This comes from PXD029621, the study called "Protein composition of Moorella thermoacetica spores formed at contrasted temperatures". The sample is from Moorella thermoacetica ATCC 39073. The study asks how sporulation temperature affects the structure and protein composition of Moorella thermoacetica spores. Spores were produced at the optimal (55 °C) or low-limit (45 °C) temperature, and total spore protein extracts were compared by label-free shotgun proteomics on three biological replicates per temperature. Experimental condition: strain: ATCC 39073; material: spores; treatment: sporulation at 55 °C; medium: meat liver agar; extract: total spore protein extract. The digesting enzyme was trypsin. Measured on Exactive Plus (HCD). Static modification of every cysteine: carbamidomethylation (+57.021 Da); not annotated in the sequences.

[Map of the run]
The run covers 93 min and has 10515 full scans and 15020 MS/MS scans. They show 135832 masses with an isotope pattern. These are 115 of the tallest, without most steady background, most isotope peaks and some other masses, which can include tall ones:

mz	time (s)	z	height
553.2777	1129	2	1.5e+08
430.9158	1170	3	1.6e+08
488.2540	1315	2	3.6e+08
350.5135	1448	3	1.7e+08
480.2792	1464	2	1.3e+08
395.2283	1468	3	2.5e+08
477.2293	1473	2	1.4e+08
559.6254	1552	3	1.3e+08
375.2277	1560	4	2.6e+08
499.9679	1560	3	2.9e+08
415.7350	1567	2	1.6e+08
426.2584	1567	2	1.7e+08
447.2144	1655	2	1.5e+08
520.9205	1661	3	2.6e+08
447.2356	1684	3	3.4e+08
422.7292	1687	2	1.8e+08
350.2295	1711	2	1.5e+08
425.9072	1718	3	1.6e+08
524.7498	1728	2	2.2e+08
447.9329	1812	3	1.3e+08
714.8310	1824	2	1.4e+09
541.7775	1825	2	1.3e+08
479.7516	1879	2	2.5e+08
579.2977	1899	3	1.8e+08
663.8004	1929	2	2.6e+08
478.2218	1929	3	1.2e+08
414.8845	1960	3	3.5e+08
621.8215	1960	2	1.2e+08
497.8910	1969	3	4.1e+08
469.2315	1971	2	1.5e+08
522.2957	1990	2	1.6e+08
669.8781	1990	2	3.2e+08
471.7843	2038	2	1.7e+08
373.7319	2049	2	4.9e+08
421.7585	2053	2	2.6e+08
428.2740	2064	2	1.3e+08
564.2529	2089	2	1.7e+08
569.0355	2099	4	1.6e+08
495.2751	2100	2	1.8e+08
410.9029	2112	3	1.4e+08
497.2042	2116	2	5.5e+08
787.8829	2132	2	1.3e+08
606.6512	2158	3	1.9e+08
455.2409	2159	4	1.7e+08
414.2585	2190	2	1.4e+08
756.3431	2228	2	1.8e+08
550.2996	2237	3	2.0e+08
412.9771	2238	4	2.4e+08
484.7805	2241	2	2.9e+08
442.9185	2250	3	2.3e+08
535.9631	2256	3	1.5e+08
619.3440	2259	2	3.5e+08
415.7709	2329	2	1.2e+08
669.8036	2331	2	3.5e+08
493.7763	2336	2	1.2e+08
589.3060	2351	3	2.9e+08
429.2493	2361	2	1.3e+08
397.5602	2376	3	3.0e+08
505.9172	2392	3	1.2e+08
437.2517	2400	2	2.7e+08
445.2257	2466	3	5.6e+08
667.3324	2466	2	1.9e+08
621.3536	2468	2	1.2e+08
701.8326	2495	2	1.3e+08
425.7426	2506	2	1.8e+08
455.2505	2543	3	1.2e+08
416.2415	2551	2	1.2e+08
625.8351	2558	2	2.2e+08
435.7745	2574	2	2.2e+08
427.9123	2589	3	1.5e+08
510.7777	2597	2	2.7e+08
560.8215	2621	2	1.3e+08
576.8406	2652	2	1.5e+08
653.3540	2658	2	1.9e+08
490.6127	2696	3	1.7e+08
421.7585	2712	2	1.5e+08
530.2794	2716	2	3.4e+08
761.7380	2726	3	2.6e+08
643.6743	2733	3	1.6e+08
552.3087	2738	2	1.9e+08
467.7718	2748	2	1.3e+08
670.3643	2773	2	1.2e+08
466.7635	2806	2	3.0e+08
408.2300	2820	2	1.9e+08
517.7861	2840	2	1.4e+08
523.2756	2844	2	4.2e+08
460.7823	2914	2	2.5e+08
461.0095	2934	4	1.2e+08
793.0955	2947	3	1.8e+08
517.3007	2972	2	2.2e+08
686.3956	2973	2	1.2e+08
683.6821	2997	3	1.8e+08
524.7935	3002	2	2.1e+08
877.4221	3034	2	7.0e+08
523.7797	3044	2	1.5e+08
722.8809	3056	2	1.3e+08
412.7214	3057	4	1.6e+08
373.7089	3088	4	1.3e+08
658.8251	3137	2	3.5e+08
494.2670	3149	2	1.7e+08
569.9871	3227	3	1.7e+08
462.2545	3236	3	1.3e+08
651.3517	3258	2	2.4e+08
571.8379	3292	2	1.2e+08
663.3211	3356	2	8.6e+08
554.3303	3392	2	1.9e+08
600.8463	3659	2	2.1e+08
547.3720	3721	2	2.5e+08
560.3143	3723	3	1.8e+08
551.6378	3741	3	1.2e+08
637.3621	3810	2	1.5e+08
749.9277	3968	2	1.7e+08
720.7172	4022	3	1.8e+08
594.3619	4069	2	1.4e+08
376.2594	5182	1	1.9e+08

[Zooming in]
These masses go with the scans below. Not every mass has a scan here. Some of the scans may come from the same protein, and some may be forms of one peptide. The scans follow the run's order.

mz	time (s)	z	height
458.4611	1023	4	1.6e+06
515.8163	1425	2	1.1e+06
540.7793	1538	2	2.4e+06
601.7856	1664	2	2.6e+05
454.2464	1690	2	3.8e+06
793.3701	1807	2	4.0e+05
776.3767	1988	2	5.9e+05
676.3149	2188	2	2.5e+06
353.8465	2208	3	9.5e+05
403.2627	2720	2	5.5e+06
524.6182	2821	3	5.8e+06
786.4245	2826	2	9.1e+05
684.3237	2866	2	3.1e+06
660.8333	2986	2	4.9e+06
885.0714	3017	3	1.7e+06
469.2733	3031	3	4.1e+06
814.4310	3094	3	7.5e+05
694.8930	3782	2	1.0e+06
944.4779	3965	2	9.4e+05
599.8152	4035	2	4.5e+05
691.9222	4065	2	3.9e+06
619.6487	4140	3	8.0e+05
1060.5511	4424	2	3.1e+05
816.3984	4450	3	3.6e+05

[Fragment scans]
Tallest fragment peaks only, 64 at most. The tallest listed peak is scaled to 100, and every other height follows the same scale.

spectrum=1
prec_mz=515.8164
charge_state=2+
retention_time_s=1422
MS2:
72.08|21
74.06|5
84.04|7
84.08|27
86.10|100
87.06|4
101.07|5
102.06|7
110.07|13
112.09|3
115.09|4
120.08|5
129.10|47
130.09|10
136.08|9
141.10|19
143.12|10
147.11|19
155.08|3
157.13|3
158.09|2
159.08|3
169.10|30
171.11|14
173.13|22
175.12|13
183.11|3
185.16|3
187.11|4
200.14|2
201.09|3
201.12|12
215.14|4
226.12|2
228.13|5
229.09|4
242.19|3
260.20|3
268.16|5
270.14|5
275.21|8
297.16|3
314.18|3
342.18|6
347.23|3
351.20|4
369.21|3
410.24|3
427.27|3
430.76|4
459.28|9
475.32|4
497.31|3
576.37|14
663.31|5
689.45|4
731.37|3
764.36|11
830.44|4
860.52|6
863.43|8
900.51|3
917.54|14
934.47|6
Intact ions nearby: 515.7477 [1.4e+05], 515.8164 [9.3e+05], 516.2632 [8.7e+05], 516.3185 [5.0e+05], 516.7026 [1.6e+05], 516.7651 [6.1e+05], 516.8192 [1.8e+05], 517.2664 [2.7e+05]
ID: LGGNITSIKK
Reliability: 99%
From: CRISPR-associated autoregulator, Cst2 family (Moth_1731, Q2RHQ7)
Fragment assignments:
m/z 74.06: T immonium
m/z 84.08: K-NH3 immonium
m/z 86.10: L/I immonium
m/z 87.06: N immonium
m/z 129.10: y1-H2O
m/z 130.09: y1-NH3
m/z 143.12: a2
m/z 147.11: y1
m/z 171.11: b2
m/z 200.14: a3
m/z 228.13: b3
m/z 229.09: int. GGN
m/z 275.21: y2
m/z 314.18: a4
m/z 342.18: b4
m/z 430.76: y8++
m/z 459.28: y9++
m/z 475.32: y4
m/z 576.37: y5
m/z 689.45: y6
m/z 860.52: y8
m/z 900.51: y9-NH3
m/z 917.54: y9

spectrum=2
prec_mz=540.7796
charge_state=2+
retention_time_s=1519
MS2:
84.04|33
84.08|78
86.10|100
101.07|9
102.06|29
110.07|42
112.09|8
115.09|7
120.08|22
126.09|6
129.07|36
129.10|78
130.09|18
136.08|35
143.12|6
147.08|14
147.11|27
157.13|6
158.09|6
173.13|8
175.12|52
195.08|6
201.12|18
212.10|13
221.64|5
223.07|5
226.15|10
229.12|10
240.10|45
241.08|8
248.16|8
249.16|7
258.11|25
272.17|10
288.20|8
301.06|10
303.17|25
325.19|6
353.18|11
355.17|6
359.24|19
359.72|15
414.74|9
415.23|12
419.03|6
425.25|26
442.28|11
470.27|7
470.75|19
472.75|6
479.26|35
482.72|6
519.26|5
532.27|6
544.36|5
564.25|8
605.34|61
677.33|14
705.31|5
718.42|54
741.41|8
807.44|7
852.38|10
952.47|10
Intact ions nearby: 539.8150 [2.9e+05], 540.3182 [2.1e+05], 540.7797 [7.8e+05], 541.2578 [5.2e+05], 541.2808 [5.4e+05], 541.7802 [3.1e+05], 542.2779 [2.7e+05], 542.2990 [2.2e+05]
ID: not identified

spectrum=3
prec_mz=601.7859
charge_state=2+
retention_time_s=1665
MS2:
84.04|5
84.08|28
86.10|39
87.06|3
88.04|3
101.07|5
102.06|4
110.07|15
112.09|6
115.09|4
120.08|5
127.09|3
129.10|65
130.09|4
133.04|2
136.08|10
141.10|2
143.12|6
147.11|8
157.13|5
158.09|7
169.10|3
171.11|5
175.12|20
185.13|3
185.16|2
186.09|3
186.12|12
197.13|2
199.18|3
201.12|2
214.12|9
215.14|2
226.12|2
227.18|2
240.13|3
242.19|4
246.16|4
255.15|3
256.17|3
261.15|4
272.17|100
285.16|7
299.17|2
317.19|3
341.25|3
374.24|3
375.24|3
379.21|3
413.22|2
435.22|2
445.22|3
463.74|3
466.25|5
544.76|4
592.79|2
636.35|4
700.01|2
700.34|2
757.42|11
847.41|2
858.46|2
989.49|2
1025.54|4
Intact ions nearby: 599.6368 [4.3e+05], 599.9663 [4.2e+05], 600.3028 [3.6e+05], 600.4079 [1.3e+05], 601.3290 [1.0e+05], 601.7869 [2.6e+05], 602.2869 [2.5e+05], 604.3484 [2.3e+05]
ID: NDDTPETLAAR
Reliability: 99%
From: Phosphoribosylglycinamide formyltransferase (purN, Q2RGU8)
Fragment assignments:
m/z 84.04: E-H2O immonium
m/z 86.10: L/I immonium
m/z 87.06: a1
m/z 88.04: D immonium
m/z 102.06: E immonium
m/z 112.09: R-NH3 immonium
m/z 158.09: y1-NH3
m/z 175.12: y1
m/z 246.16: y2
m/z 317.19: y3
m/z 379.21: y7++
m/z 544.76: y10++
m/z 592.79: prec-H2O++
m/z 757.42: y7
m/z 858.46: y8

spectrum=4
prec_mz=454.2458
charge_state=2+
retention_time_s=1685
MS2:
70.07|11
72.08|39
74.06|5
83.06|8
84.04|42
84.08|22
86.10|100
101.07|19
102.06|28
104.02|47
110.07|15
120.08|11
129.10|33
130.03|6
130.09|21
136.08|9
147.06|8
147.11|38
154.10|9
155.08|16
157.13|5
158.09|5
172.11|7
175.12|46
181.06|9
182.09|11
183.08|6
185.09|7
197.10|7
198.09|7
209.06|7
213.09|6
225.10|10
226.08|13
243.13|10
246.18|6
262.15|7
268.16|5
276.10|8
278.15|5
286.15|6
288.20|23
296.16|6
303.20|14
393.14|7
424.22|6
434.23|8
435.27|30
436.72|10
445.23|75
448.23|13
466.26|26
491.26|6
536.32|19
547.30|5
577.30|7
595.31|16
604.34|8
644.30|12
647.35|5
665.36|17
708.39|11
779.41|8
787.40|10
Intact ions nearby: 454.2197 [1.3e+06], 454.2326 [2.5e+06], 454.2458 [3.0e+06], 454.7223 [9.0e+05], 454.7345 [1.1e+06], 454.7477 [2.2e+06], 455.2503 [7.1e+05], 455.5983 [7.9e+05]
ID: QALEYGVK
Reliability: 99%
From: Phosphoribosylglycinamide formyltransferase (purN, Q2RGU8)
Fragment assignments:
m/z 72.08: V immonium
m/z 84.04: E-H2O immonium
m/z 84.08: K-NH3 immonium
m/z 86.10: L/I immonium
m/z 101.07: a1
m/z 102.06: E immonium
m/z 129.10: y1-H2O
m/z 130.09: y1-NH3
m/z 136.08: Y immonium
m/z 147.11: y1
m/z 172.11: a2
m/z 182.09: b2-H2O
m/z 183.08: b2-NH3
m/z 243.13: int. LE
m/z 246.18: y2
m/z 296.16: b3-NH3
m/z 303.20: y3
m/z 424.22: b4-H2O
m/z 466.26: y4
m/z 577.30: y5-H2O
m/z 595.31: y5
m/z 644.30: b6-H2O
m/z 708.39: y6

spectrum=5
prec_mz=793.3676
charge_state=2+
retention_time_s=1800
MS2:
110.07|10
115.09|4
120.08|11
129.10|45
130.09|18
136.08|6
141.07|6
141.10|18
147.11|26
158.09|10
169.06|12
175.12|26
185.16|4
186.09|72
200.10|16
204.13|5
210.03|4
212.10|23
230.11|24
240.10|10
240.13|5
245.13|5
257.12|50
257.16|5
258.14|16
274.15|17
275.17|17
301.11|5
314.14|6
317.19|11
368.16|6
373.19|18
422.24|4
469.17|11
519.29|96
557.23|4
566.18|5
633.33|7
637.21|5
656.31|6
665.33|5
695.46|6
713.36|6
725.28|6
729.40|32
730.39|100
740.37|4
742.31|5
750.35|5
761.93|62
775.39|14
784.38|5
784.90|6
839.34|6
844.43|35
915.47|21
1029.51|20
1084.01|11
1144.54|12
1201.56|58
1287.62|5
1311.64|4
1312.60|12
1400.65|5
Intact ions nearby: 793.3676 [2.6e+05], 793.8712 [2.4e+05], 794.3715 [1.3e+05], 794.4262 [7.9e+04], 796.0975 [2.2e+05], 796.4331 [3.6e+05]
ID: ANAQGDNANPNPFQK
Reliability: 99%
From: CRISPR-associated autoregulator, Cst2 family (Moth_1731, Q2RHQ7)
Fragment assignments:
m/z 120.08: F immonium
m/z 129.10: y1-H2O
m/z 130.09: y1-NH3
m/z 147.11: y1
m/z 158.09: a2
m/z 169.06: b2-NH3
m/z 186.09: b2
m/z 200.10: int. AQ
m/z 212.10: int. NP
m/z 240.10: b3-NH3
m/z 245.13: int. PF
m/z 257.12: b3
m/z 257.16: y2-H2O
m/z 258.14: y2-NH3
m/z 275.17: y2
m/z 301.11: int. QGD
m/z 314.14: int. NAQ
m/z 368.16: b4-NH3
m/z 373.19: int. PFQ
m/z 422.24: y3
m/z 519.29: y4
m/z 557.23: b6
m/z 633.33: y5
m/z 656.31: y12-H2O++
m/z 713.36: y6-NH3
m/z 725.28: b8-NH3
m/z 730.39: y6
m/z 742.31: b8
m/z 839.34: b9-NH3
m/z 844.43: y7
m/z 915.47: y8
m/z 1029.51: y9
m/z 1144.54: y10
m/z 1201.56: y11
m/z 1312.60: y12-NH3
m/z 1400.65: y13

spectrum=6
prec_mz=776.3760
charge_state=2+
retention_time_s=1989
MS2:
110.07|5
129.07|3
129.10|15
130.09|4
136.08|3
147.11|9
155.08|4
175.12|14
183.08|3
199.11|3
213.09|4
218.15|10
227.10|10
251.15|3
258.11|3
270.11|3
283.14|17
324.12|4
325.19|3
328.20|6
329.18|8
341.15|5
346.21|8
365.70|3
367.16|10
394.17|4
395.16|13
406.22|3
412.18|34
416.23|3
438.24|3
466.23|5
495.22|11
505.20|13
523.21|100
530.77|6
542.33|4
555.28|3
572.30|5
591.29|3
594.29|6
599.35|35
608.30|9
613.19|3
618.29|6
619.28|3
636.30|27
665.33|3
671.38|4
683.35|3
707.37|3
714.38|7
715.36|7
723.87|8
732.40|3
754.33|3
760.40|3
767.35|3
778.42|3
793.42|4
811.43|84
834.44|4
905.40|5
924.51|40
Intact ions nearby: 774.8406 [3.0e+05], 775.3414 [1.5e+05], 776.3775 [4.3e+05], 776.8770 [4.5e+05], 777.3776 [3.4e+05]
ID: none found

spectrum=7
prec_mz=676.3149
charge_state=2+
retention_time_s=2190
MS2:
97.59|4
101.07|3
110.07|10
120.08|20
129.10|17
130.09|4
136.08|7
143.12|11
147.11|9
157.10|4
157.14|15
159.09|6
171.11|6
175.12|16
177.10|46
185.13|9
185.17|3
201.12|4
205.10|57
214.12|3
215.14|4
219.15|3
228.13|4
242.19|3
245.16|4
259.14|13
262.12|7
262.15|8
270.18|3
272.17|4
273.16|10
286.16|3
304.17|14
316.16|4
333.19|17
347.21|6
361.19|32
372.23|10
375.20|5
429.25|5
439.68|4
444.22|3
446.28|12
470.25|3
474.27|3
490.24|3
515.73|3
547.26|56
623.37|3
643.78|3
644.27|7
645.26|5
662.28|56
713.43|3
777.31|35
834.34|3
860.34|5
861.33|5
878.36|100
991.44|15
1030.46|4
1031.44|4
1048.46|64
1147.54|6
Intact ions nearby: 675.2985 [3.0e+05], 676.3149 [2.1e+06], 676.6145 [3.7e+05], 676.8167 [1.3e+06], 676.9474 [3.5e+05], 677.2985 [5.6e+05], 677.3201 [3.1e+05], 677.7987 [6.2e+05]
ID: GFVGITDN[+0.9840]GNNSR
Reliability: 99%
From: CRISPR-associated autoregulator, Cst2 family (Moth_1731, Q2RHQ7)
Fragment assignments:
m/z 120.08: F immonium
m/z 171.11: int. GI
m/z 175.12: y1
m/z 177.10: a2
m/z 205.10: b2
m/z 215.14: int. IT
m/z 262.15: y2
m/z 270.18: int. VGI
m/z 286.16: b3-H2O
m/z 304.17: b3
m/z 333.19: a4
m/z 361.19: b4
m/z 439.68: y8++
m/z 446.28: a5
m/z 474.27: b5
m/z 490.24: y4
m/z 515.73: y10-H2O++
m/z 547.26: y5
m/z 644.27: y6-H2O
m/z 645.26: y6-NH3
m/z 662.28: y6
m/z 777.31: y7
m/z 861.33: y8-NH3
m/z 878.36: y8
m/z 991.44: y9
m/z 1030.46: y10-H2O
m/z 1031.44: y10-NH3
m/z 1048.46: y10
m/z 1147.54: y11

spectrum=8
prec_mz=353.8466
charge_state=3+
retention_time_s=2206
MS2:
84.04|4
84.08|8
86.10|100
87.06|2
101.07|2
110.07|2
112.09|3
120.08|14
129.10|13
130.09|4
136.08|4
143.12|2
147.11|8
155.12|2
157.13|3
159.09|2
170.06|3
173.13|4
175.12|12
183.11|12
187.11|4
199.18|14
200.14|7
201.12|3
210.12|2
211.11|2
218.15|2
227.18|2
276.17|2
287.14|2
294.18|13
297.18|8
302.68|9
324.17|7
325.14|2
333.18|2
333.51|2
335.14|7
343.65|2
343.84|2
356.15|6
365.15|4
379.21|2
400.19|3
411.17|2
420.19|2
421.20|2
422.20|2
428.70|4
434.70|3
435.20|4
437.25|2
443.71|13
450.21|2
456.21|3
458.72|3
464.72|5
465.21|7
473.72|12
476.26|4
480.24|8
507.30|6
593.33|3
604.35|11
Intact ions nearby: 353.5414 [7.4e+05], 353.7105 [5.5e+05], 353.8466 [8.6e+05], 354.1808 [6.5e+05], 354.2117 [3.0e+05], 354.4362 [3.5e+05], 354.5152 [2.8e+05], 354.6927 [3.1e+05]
ID: no reliable match

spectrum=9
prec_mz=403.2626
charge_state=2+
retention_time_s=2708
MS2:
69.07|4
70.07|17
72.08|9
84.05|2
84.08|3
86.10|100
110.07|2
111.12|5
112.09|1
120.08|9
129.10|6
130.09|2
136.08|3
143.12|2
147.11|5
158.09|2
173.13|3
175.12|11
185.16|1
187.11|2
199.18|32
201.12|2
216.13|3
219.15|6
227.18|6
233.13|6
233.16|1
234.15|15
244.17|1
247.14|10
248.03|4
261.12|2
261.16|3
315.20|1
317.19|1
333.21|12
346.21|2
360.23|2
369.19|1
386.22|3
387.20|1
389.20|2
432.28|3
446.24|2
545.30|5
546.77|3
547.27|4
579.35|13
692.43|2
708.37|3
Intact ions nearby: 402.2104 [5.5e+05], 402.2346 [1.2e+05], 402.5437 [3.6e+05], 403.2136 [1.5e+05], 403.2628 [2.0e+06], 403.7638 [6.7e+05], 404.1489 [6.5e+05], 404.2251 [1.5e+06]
ID: IIFVVSK
Reliability: 99%
From: CRISPR-associated autoregulator, Cst2 family (Moth_1731, Q2RHQ7)
Fragment assignments:
m/z 72.08: V immonium
m/z 84.08: K-NH3 immonium
m/z 86.10: L/I immonium
m/z 120.08: F immonium
m/z 129.10: y1-H2O
m/z 130.09: y1-NH3
m/z 147.11: y1
m/z 187.11: int. VS
m/z 199.18: a2
m/z 216.13: y2-H2O
m/z 219.15: int. FV-CO
m/z 227.18: b2
m/z 233.16: int. IF-CO
m/z 234.15: y2
m/z 247.14: int. FV
m/z 261.16: int. IF
m/z 315.20: y3-H2O
m/z 333.21: y3
m/z 346.21: int. FVV
m/z 360.23: int. IFV
m/z 432.28: y4
m/z 579.35: y5
m/z 692.43: y6

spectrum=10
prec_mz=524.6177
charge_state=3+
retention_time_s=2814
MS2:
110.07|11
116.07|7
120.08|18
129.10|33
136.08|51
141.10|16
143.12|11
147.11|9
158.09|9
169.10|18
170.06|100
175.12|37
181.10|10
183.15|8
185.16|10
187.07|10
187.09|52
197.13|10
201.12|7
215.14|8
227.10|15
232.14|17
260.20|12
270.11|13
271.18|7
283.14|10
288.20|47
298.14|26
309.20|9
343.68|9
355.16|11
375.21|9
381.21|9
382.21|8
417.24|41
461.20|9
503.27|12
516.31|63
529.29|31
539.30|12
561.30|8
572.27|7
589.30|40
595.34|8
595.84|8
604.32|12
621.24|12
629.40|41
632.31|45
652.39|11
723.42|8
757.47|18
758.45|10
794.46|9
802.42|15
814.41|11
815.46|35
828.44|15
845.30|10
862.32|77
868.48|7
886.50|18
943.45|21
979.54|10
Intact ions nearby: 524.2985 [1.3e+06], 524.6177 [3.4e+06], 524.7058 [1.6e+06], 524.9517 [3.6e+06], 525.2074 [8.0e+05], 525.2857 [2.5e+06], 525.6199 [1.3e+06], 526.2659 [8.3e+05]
ID: KYPEAPAGELVELR
Reliability: 99%
From: CRISPR-associated autoregulator, Cst2 family (Moth_1731, Q2RHQ7)
Fragment assignments:
m/z 136.08: Y immonium
m/z 158.09: y1-NH3
m/z 175.12: y1
m/z 271.18: y2-NH3
m/z 288.20: y2
m/z 298.14: int. PEA
m/z 343.68: b6++
m/z 355.16: int. PAGE
m/z 417.24: y3
m/z 461.20: int. YPEA
m/z 516.31: y4
m/z 561.30: a5
m/z 572.27: b5-NH3
m/z 589.30: b5
m/z 629.40: y5
m/z 814.41: b8
m/z 815.46: y7
m/z 868.48: y8-H2O
m/z 886.50: y8
m/z 943.45: b9

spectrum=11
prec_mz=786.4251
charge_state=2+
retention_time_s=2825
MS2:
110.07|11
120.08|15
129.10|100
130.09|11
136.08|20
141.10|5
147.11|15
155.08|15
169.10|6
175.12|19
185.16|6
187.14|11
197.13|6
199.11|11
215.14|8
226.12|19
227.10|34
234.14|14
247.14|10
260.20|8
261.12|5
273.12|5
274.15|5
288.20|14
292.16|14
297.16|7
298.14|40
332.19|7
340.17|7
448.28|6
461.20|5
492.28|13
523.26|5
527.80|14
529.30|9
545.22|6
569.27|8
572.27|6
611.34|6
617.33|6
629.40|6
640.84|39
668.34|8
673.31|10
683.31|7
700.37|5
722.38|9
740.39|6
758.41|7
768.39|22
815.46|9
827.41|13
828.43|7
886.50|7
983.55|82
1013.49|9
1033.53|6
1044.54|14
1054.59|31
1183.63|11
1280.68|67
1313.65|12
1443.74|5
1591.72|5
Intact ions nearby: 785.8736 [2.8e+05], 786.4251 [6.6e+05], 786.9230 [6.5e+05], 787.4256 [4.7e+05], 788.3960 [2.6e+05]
Same neutral mass as scan 10, at another charge and at about the same time. Recurring here: that scan's y1, y2, y5, y7 and y8.
ID: KYPEAPAGELVELR
Reliability: 99%
From: CRISPR-associated autoregulator, Cst2 family (Moth_1731, Q2RHQ7)
Fragment assignments:
m/z 136.08: Y immonium
m/z 141.10: int. AP-CO
m/z 169.10: int. AP
m/z 175.12: y1
m/z 199.11: int. PE-CO
m/z 226.12: int. PAG
m/z 227.10: int. PE
m/z 261.12: int. YP
m/z 274.15: b2-H2O
m/z 288.20: y2
m/z 292.16: b2
m/z 297.16: int. APAG
m/z 298.14: int. PEA
m/z 461.20: int. YPEA
m/z 492.28: y9++
m/z 527.80: y10++
m/z 572.27: b5-NH3
m/z 629.40: y5
m/z 640.84: y12++
m/z 668.34: b6-H2O
m/z 722.38: y13++
m/z 815.46: y7
m/z 886.50: y8
m/z 983.55: y9
m/z 1054.59: y10
m/z 1183.63: y11
m/z 1280.68: y12
m/z 1443.74: y13

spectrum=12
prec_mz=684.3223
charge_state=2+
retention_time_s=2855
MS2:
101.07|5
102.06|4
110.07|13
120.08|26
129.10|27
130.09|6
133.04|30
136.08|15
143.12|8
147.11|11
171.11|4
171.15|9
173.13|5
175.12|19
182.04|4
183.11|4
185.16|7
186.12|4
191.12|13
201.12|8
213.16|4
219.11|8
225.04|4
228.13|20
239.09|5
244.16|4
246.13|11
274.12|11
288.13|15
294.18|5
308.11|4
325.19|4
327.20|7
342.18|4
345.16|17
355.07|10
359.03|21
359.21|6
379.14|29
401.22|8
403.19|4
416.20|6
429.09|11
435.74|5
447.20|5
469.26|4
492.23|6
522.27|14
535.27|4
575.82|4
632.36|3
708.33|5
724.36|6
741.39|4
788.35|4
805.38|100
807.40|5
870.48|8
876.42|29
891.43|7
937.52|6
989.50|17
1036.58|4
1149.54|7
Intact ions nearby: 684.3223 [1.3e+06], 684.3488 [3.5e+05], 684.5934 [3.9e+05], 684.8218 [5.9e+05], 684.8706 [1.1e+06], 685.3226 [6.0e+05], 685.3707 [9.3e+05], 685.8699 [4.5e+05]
ID: AFCLAPGEYPSR
Reliability: 99%
From: Phosphoribosylglycinamide formyltransferase (purN, Q2RGU8)
Fragment assignments:
m/z 102.06: E immonium
m/z 120.08: F immonium
m/z 133.04: C(cam) immonium
m/z 136.08: Y immonium
m/z 175.12: y1
m/z 191.12: a2
m/z 219.11: b2
m/z 246.13: int. CL-CO
m/z 274.12: int. CL
m/z 308.11: int. FC
m/z 342.18: y3-NH3
m/z 345.16: int. CLA
m/z 359.21: y3
m/z 379.14: b3
m/z 403.19: y7++
m/z 492.23: b4
m/z 522.27: y4
m/z 708.33: y6
m/z 788.35: y7-NH3
m/z 805.38: y7
m/z 876.42: y8
m/z 989.50: y9
m/z 1149.54: y10

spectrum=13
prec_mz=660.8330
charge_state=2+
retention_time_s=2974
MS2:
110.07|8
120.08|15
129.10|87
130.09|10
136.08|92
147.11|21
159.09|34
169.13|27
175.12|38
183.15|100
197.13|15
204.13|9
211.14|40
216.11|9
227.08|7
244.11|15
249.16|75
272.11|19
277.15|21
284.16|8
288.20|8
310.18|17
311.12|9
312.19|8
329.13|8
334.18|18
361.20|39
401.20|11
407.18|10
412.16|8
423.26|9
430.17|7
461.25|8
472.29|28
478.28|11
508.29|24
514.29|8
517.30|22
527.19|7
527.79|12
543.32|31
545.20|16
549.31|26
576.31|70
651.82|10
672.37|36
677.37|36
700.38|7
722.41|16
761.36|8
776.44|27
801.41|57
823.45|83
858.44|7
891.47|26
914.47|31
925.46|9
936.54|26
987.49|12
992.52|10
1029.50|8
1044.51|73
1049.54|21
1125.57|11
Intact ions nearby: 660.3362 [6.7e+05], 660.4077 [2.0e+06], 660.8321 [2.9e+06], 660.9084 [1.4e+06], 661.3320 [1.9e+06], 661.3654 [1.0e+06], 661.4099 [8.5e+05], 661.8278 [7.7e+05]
ID: LYGWEEAPVTR
Reliability: 99%
From: CRISPR-associated autoregulator, Cst2 family (Moth_1731, Q2RHQ7)
Fragment assignments:
m/z 136.08: Y immonium
m/z 159.09: W immonium
m/z 175.12: y1
m/z 249.16: a2
m/z 277.15: b2
m/z 334.18: b3
m/z 401.20: y7++
m/z 472.29: y4
m/z 543.32: y5
m/z 672.37: y6
m/z 801.41: y7
m/z 987.49: y8
m/z 1044.51: y9

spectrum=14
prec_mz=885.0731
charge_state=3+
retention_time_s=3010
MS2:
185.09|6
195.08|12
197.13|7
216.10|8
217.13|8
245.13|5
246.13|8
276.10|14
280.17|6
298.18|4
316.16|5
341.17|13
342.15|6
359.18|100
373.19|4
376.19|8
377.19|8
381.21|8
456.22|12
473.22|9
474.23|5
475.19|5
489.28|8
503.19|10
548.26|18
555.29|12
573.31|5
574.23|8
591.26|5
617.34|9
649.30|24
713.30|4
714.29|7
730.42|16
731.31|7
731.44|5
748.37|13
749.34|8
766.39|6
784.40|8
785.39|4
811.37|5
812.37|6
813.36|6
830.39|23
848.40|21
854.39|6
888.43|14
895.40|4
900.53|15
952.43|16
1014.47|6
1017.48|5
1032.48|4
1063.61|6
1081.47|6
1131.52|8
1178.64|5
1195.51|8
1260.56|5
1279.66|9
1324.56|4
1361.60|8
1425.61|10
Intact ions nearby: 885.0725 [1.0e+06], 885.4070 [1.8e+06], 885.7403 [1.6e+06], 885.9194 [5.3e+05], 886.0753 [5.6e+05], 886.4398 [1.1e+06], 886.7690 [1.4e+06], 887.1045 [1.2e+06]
ID: unassigned

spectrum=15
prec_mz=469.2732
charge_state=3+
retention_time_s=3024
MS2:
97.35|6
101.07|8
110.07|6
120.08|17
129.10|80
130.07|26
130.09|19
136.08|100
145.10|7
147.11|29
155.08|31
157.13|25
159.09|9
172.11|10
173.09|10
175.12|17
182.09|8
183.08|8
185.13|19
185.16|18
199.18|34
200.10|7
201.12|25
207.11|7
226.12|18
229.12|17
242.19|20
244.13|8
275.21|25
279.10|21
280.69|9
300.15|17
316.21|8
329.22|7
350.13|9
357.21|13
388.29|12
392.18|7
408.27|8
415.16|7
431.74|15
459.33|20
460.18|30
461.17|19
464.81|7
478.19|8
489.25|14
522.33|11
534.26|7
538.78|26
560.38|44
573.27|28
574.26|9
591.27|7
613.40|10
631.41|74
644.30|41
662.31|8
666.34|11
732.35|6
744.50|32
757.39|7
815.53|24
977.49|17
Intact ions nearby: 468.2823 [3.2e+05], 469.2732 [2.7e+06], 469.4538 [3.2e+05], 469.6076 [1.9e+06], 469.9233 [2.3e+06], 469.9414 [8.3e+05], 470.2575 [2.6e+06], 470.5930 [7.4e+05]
ID: QAYDLALATALKK
Reliability: 99%
From: Phosphoribosylglycinamide formyltransferase (purN, Q2RGU8)
Fragment assignments:
m/z 101.07: a1
m/z 129.10: y1-H2O
m/z 130.09: y1-NH3
m/z 136.08: Y immonium
m/z 145.10: int. AT-CO
m/z 147.11: y1
m/z 155.08: int. AT-H2O
m/z 157.13: int. LA-CO
m/z 172.11: a2
m/z 173.09: int. AT
m/z 182.09: b2-H2O
m/z 183.08: b2-NH3
m/z 185.13: int. LA
m/z 200.10: b2
m/z 201.12: int. DL-CO
m/z 226.12: int. ATA-H2O
m/z 229.12: int. DL
m/z 242.19: int. LK
m/z 244.13: int. ATA
m/z 275.21: y2
m/z 279.10: int. YD
m/z 280.69: y5++
m/z 300.15: int. DLA
m/z 316.21: y6++
m/z 350.13: int. AYD
m/z 357.21: int. ALAT
m/z 388.29: y3
m/z 392.18: int. YDL
m/z 408.27: y8++
m/z 459.33: y4
m/z 460.18: b4-H2O
m/z 461.17: b4-NH3
m/z 464.81: y9++
m/z 478.19: b4
m/z 522.33: y10++
m/z 560.38: y5
m/z 573.27: b5-H2O
m/z 591.27: b5
m/z 613.40: y6-H2O
m/z 631.41: y6
m/z 644.30: b6-H2O
m/z 744.50: y7
m/z 757.39: b7-H2O
m/z 815.53: y8

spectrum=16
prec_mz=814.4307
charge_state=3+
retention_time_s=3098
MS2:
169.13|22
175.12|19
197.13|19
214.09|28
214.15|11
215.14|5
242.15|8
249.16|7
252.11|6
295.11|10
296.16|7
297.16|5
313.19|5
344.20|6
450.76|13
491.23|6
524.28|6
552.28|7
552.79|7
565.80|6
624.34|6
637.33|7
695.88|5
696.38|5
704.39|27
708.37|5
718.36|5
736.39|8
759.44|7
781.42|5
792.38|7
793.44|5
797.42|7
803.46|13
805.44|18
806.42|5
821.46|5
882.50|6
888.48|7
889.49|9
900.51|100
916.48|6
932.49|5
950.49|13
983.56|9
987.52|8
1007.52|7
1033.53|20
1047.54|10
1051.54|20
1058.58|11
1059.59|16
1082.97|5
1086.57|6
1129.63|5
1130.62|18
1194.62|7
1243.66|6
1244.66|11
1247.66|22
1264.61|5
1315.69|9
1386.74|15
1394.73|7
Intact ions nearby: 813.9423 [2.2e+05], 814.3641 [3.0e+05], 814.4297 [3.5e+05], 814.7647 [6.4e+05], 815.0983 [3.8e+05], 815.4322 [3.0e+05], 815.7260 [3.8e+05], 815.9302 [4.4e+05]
ID: LTTPHGTIETPVFM[+15.9949]PVGTQATVK
Reliability: 90%
From: Queuine tRNA-ribosyltransferase (tgt, Q2RHU3)
Fragment assignments:
m/z 197.13: b2-H2O
m/z 215.14: b2
m/z 295.11: int. FM[+15.9949]
m/z 344.20: int. PVF
m/z 450.76: y9++
m/z 524.28: y10++
m/z 565.80: b11-H2O++
m/z 624.34: b12++
m/z 695.88: y13++
m/z 696.38: y13++ isotope
m/z 704.39: y7
m/z 708.37: b7
m/z 803.46: y8
m/z 821.46: b8
m/z 882.50: y9-H2O
m/z 900.51: y9
m/z 932.49: b9-H2O
m/z 950.49: b9
m/z 983.56: y10-CH4SO
m/z 1033.53: b10-H2O
m/z 1047.54: y10
m/z 1051.54: b10
m/z 1130.62: y11-CH4SO
m/z 1194.62: y11
m/z 1247.66: b12
m/z 1394.73: b13

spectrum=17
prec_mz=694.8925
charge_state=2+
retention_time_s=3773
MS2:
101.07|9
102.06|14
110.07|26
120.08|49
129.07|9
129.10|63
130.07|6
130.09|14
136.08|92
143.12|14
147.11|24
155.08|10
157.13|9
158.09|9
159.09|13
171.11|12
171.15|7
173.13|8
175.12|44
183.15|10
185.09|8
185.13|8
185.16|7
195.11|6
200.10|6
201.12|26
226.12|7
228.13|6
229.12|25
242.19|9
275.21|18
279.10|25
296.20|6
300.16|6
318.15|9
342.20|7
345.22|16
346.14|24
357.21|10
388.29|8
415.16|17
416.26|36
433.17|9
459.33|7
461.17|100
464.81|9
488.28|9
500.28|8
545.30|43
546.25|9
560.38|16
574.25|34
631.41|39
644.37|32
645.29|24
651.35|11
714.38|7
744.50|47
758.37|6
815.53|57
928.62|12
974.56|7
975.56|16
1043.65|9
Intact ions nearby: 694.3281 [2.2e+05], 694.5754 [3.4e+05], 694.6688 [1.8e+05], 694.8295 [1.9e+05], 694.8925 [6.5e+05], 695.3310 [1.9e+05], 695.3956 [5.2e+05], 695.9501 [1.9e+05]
Relative to scan 15, the neutral mass is about 17.03 Da lighter. The peaks in common include that scan's y2, y3, y4, y5, y6, y7, y8 and y9++. Shifted by that mass: scan 15's b4 to 461.17, b5 to 574.25.
ID: [-17.0265]-QAYDLALATALKK
Reliability: 99%
From: Phosphoribosylglycinamide formyltransferase (purN, Q2RGU8)
Fragment assignments:
m/z 101.07: Q immonium
m/z 129.10: y1-H2O
m/z 130.09: y1-NH3
m/z 136.08: Y immonium
m/z 147.11: y1
m/z 155.08: a2
m/z 157.13: int. LA-CO
m/z 185.13: int. LA
m/z 201.12: int. DL-CO
m/z 229.12: int. DL
m/z 242.19: int. LK
m/z 275.21: y2
m/z 279.10: int. YD
m/z 300.16: int. DLA
m/z 318.15: a3
m/z 346.14: b3
m/z 357.21: int. ALAT
m/z 388.29: y3
m/z 433.17: a4
m/z 459.33: y4
m/z 461.17: b4
m/z 464.81: y9++
m/z 546.25: a5
m/z 560.38: y5
m/z 574.25: b5
m/z 631.41: y6
m/z 645.29: b6
m/z 744.50: y7
m/z 758.37: b7
m/z 815.53: y8
m/z 928.62: y9
m/z 1043.65: y10

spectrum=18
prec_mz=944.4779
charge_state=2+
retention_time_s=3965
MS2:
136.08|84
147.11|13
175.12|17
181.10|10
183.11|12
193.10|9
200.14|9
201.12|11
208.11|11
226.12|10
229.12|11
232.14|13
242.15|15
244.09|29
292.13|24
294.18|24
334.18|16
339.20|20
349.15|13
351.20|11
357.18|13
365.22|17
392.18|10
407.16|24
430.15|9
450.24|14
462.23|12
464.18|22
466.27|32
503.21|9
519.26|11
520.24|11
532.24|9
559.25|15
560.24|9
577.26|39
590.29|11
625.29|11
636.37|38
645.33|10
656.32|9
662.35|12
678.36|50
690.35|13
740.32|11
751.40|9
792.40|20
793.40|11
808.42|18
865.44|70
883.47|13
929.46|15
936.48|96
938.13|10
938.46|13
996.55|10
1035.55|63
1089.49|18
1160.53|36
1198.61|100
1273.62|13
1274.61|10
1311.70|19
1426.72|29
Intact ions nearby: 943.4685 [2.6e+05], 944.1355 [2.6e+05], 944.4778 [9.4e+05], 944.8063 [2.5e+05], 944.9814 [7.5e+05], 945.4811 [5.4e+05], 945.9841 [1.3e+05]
ID: LGYQDIYVAGGDGLTAFK
Reliability: 99%
From: CRISPR-associated autoregulator, Cst2 family (Moth_1731, Q2RHQ7)
Fragment assignments:
m/z 136.08: Y immonium
m/z 147.11: y1
m/z 201.12: int. DI-CO
m/z 229.12: int. DI
m/z 244.09: int. QD
m/z 292.13: int. YQ
m/z 294.18: y2
m/z 334.18: b3
m/z 349.15: int. GYQ
m/z 357.18: int. QDI
m/z 365.22: y3
m/z 392.18: int. DIY
m/z 407.16: int. YQD
m/z 462.23: b4
m/z 464.18: int. GYQD
m/z 466.27: y4
m/z 520.24: int. YQDI
m/z 559.25: b5-H2O
m/z 560.24: b5-NH3
m/z 577.26: b5
m/z 636.37: y6
m/z 662.35: a6
m/z 690.35: b6
m/z 751.40: y7
m/z 808.42: y8
m/z 865.44: y9
m/z 936.48: y10
m/z 1035.55: y11
m/z 1198.61: y12
m/z 1311.70: y13
m/z 1426.72: y14

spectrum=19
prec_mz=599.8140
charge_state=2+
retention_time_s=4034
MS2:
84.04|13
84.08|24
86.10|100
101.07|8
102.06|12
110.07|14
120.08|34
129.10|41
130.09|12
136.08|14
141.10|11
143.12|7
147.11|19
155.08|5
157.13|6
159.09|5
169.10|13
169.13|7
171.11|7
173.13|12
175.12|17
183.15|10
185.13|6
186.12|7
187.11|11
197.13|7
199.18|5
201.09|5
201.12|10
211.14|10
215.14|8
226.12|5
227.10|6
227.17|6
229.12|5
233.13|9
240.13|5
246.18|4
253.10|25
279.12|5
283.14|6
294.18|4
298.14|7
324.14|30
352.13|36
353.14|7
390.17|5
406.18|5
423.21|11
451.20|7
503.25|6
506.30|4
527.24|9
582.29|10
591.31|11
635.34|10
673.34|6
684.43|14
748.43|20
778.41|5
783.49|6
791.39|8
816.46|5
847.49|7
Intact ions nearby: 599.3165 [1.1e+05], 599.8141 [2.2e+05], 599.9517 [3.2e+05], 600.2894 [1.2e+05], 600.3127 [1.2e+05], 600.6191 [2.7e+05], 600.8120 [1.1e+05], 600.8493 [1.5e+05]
ID: none found

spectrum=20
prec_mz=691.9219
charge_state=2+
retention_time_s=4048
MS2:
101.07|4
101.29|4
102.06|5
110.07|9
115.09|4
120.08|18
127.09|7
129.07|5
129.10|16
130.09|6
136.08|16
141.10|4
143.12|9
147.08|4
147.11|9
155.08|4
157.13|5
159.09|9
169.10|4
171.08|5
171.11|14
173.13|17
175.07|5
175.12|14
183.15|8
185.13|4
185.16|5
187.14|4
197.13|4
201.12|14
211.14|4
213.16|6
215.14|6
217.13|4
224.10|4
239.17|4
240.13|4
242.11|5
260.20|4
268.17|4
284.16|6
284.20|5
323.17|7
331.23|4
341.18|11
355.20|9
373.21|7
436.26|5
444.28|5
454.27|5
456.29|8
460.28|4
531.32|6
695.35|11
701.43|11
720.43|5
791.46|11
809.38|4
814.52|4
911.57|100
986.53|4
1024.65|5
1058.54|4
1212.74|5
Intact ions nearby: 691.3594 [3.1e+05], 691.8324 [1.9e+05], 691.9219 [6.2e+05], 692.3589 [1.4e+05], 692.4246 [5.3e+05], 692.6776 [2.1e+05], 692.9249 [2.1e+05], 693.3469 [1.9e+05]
ID: VASTLPIGILVSGR
Reliability: 99%
From: Phosphoribosylglycinamide formyltransferase (purN, Q2RGU8)
Fragment assignments:
m/z 143.12: a2
m/z 171.11: b2
m/z 175.12: y1
m/z 240.13: b3-H2O
m/z 268.17: int. PIG
m/z 284.20: int. IGI
m/z 341.18: b4-H2O
m/z 373.21: int. ASTL
m/z 454.27: b5-H2O
m/z 456.29: y9++
m/z 531.32: y5
m/z 701.43: y7
m/z 814.52: y8
m/z 911.57: y9
m/z 1024.65: y10
m/z 1212.74: y12

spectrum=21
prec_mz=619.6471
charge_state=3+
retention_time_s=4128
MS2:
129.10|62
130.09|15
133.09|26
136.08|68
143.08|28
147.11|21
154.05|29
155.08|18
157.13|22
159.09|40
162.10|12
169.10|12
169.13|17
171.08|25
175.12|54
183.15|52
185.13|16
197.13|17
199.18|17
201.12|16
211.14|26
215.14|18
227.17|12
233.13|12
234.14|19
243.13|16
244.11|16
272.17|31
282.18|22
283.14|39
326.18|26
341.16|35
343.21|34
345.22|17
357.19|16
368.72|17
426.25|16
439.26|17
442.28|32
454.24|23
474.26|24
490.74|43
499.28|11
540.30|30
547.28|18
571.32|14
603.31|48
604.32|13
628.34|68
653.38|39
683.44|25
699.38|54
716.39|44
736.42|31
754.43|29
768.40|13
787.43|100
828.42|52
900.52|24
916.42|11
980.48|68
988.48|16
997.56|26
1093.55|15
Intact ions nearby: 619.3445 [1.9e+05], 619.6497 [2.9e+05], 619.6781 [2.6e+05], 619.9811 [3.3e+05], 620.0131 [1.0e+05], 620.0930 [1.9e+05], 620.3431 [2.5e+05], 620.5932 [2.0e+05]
ID: GSNMEAIAAAIEAGEVPAR
Reliability: 90%
From: Phosphoribosylglycinamide formyltransferase (purN, Q2RGU8)
Fragment assignments:
m/z 175.12: y1
m/z 343.21: y3
m/z 442.28: y4
m/z 571.32: y5
m/z 628.34: y6
m/z 699.38: y7
m/z 828.42: y8
m/z 916.42: b10

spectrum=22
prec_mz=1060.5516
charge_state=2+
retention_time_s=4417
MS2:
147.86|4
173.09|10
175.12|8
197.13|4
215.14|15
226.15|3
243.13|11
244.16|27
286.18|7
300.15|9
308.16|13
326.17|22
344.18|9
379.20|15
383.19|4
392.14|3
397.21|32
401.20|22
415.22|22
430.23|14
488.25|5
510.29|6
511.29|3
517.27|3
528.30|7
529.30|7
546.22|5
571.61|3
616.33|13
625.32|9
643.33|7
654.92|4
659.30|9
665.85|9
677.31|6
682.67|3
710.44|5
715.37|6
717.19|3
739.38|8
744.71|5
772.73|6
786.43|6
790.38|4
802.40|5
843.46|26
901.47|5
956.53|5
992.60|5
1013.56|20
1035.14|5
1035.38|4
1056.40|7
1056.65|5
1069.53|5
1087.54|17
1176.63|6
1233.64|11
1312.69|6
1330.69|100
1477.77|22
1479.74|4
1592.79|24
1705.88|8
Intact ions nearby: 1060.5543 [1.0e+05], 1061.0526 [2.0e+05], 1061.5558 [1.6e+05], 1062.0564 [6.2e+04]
ID: EITALDFPGYGIGGLSVGEPK
Reliability: 99%
From: Queuine tRNA-ribosyltransferase (tgt, Q2RHU3)
Fragment assignments:
m/z 173.09: int. TA
m/z 215.14: a2
m/z 226.15: y2-H2O
m/z 243.13: b2
m/z 244.16: y2
m/z 286.18: int. ITA
m/z 300.15: int. ALD
m/z 326.17: b3-H2O
m/z 344.18: b3
m/z 383.19: int. VGEP
m/z 397.21: b4-H2O
m/z 401.20: int. TALD
m/z 415.22: b4
m/z 430.23: y4
m/z 488.25: int. PGYGI
m/z 510.29: b5-H2O
m/z 511.29: y5-H2O
m/z 528.30: b5
m/z 529.30: y5
m/z 616.33: y6
m/z 625.32: b6-H2O
m/z 643.33: b6
m/z 665.85: y14++
m/z 739.38: y15++
m/z 786.43: y8
m/z 843.46: y9
m/z 956.53: y10
m/z 1013.56: y11
m/z 1176.63: y12
m/z 1233.64: y13
m/z 1312.69: y14-H2O
m/z 1330.69: y14
m/z 1477.77: y15
m/z 1592.79: y16
m/z 1705.88: y17

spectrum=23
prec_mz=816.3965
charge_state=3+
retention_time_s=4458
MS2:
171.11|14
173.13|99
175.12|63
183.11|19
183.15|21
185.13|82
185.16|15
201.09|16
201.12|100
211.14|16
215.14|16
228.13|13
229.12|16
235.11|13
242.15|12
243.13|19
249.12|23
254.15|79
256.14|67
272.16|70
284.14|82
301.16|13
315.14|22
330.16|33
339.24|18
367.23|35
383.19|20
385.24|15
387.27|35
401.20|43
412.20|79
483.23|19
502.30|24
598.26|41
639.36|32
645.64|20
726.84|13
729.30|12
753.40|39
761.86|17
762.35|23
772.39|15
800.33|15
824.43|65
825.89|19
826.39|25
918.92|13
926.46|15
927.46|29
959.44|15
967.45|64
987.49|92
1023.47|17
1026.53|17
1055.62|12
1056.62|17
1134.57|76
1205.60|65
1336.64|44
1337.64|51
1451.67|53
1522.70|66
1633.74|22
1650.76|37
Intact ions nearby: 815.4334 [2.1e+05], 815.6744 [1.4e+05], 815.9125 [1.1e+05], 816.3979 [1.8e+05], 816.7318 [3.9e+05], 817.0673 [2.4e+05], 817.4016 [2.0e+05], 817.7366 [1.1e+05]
ID: AISLEPWQADMAFYANHDLVR
Reliability: 99%
From: CRISPR-associated autoregulator, Cst2 family (Moth_1731, Q2RHQ7)
Fragment assignments:
m/z 173.13: int. IS-CO
m/z 175.12: y1
m/z 183.11: int. IS-H2O
m/z 185.13: b2
m/z 201.12: int. IS
m/z 215.14: int. LE-CO
m/z 229.12: int. DL
m/z 235.11: int. YA
m/z 243.13: int. LE
m/z 254.15: b3-H2O
m/z 256.14: int. PW-CO
m/z 272.16: b3
m/z 284.14: int. PW
m/z 315.14: int. WQ
m/z 330.16: int. SLE
m/z 367.23: b4-H2O
m/z 385.24: b4
m/z 387.27: y3
m/z 412.20: int. PWQ
m/z 483.23: int. PWQA
m/z 502.30: y4
m/z 598.26: int. PWQAD
m/z 639.36: y5
m/z 729.30: int. PWQADM
m/z 753.40: y6
m/z 761.86: y13++
m/z 824.43: y7
m/z 825.89: y14++
m/z 826.39: y14++ isotope
m/z 918.92: y15++
m/z 967.45: y16++
m/z 987.49: y8
m/z 1134.57: y9
m/z 1205.60: y10
m/z 1336.64: y11
m/z 1337.64: y11 isotope
m/z 1451.67: y12
m/z 1522.70: y13
m/z 1633.74: y14-NH3
m/z 1650.76: y14

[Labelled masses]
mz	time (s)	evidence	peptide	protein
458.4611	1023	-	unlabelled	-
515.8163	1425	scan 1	LGGNITSIKK	CRISPR-associated autoregulator, Cst2 family (Q2RHQ7)
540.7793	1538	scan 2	unlabelled	-
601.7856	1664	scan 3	NDDTPETLAAR	purN
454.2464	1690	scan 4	QALEYGVK	purN
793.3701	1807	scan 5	ANAQGDNANPNPFQK	CRISPR-associated autoregulator, Cst2 family (Q2RHQ7)
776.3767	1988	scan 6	unlabelled	-
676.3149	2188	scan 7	GFVGITDN[+0.9840]GNNSR	CRISPR-associated autoregulator, Cst2 family (Q2RHQ7)
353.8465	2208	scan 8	unlabelled	-
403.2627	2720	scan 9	IIFVVSK	CRISPR-associated autoregulator, Cst2 family (Q2RHQ7)
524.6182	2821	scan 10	KYPEAPAGELVELR	CRISPR-associated autoregulator, Cst2 family (Q2RHQ7)
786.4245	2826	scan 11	KYPEAPAGELVELR	CRISPR-associated autoregulator, Cst2 family (Q2RHQ7)
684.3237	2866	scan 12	AFCLAPGEYPSR	purN
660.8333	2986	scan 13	LYGWEEAPVTR	CRISPR-associated autoregulator, Cst2 family (Q2RHQ7)
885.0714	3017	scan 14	unlabelled	-
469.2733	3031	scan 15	QAYDLALATALKK	purN
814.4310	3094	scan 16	LTTPHGTIETPVFM[+15.9949]PVGTQATVK	tgt
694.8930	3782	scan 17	[-17.0265]-QAYDLALATALKK	purN
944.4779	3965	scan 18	LGYQDIYVAGGDGLTAFK	CRISPR-associated autoregulator, Cst2 family (Q2RHQ7)
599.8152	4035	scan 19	unlabelled	-
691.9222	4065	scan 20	VASTLPIGILVSGR	purN
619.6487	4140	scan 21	GSNMEAIAAAIEAGEVPAR	purN
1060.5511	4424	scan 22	EITALDFPGYGIGGLSVGEPK	tgt
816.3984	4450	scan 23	AISLEPWQADMAFYANHDLVR	CRISPR-associated autoregulator, Cst2 family (Q2RHQ7)

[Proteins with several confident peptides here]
- Scans 1, 5, 7, 9, 10, 11, 13, 18 and 23: 8 peptides of CRISPR-associated autoregulator, Cst2 family (Moth_1731, Q2RHQ7). These scans cover residues 23-32, 59-69, 113-133, 135-149, 167-184, 189-202 and 225-244 of its 353 residues.
- Scans 3, 4, 12, 15, 17, 20 and 21: 6 peptides of Phosphoribosylglycinamide formyltransferase (purN, Q2RGU8). These scans cover residues 2-34, 58-82, 128-135 and 163-173 of its 205 residues.
- Scans 16 and 22: 2 peptides of Queuine tRNA-ribosyltransferase (tgt, Q2RHU3). These scans cover residues 22-44 and 204-224 of its 373 residues.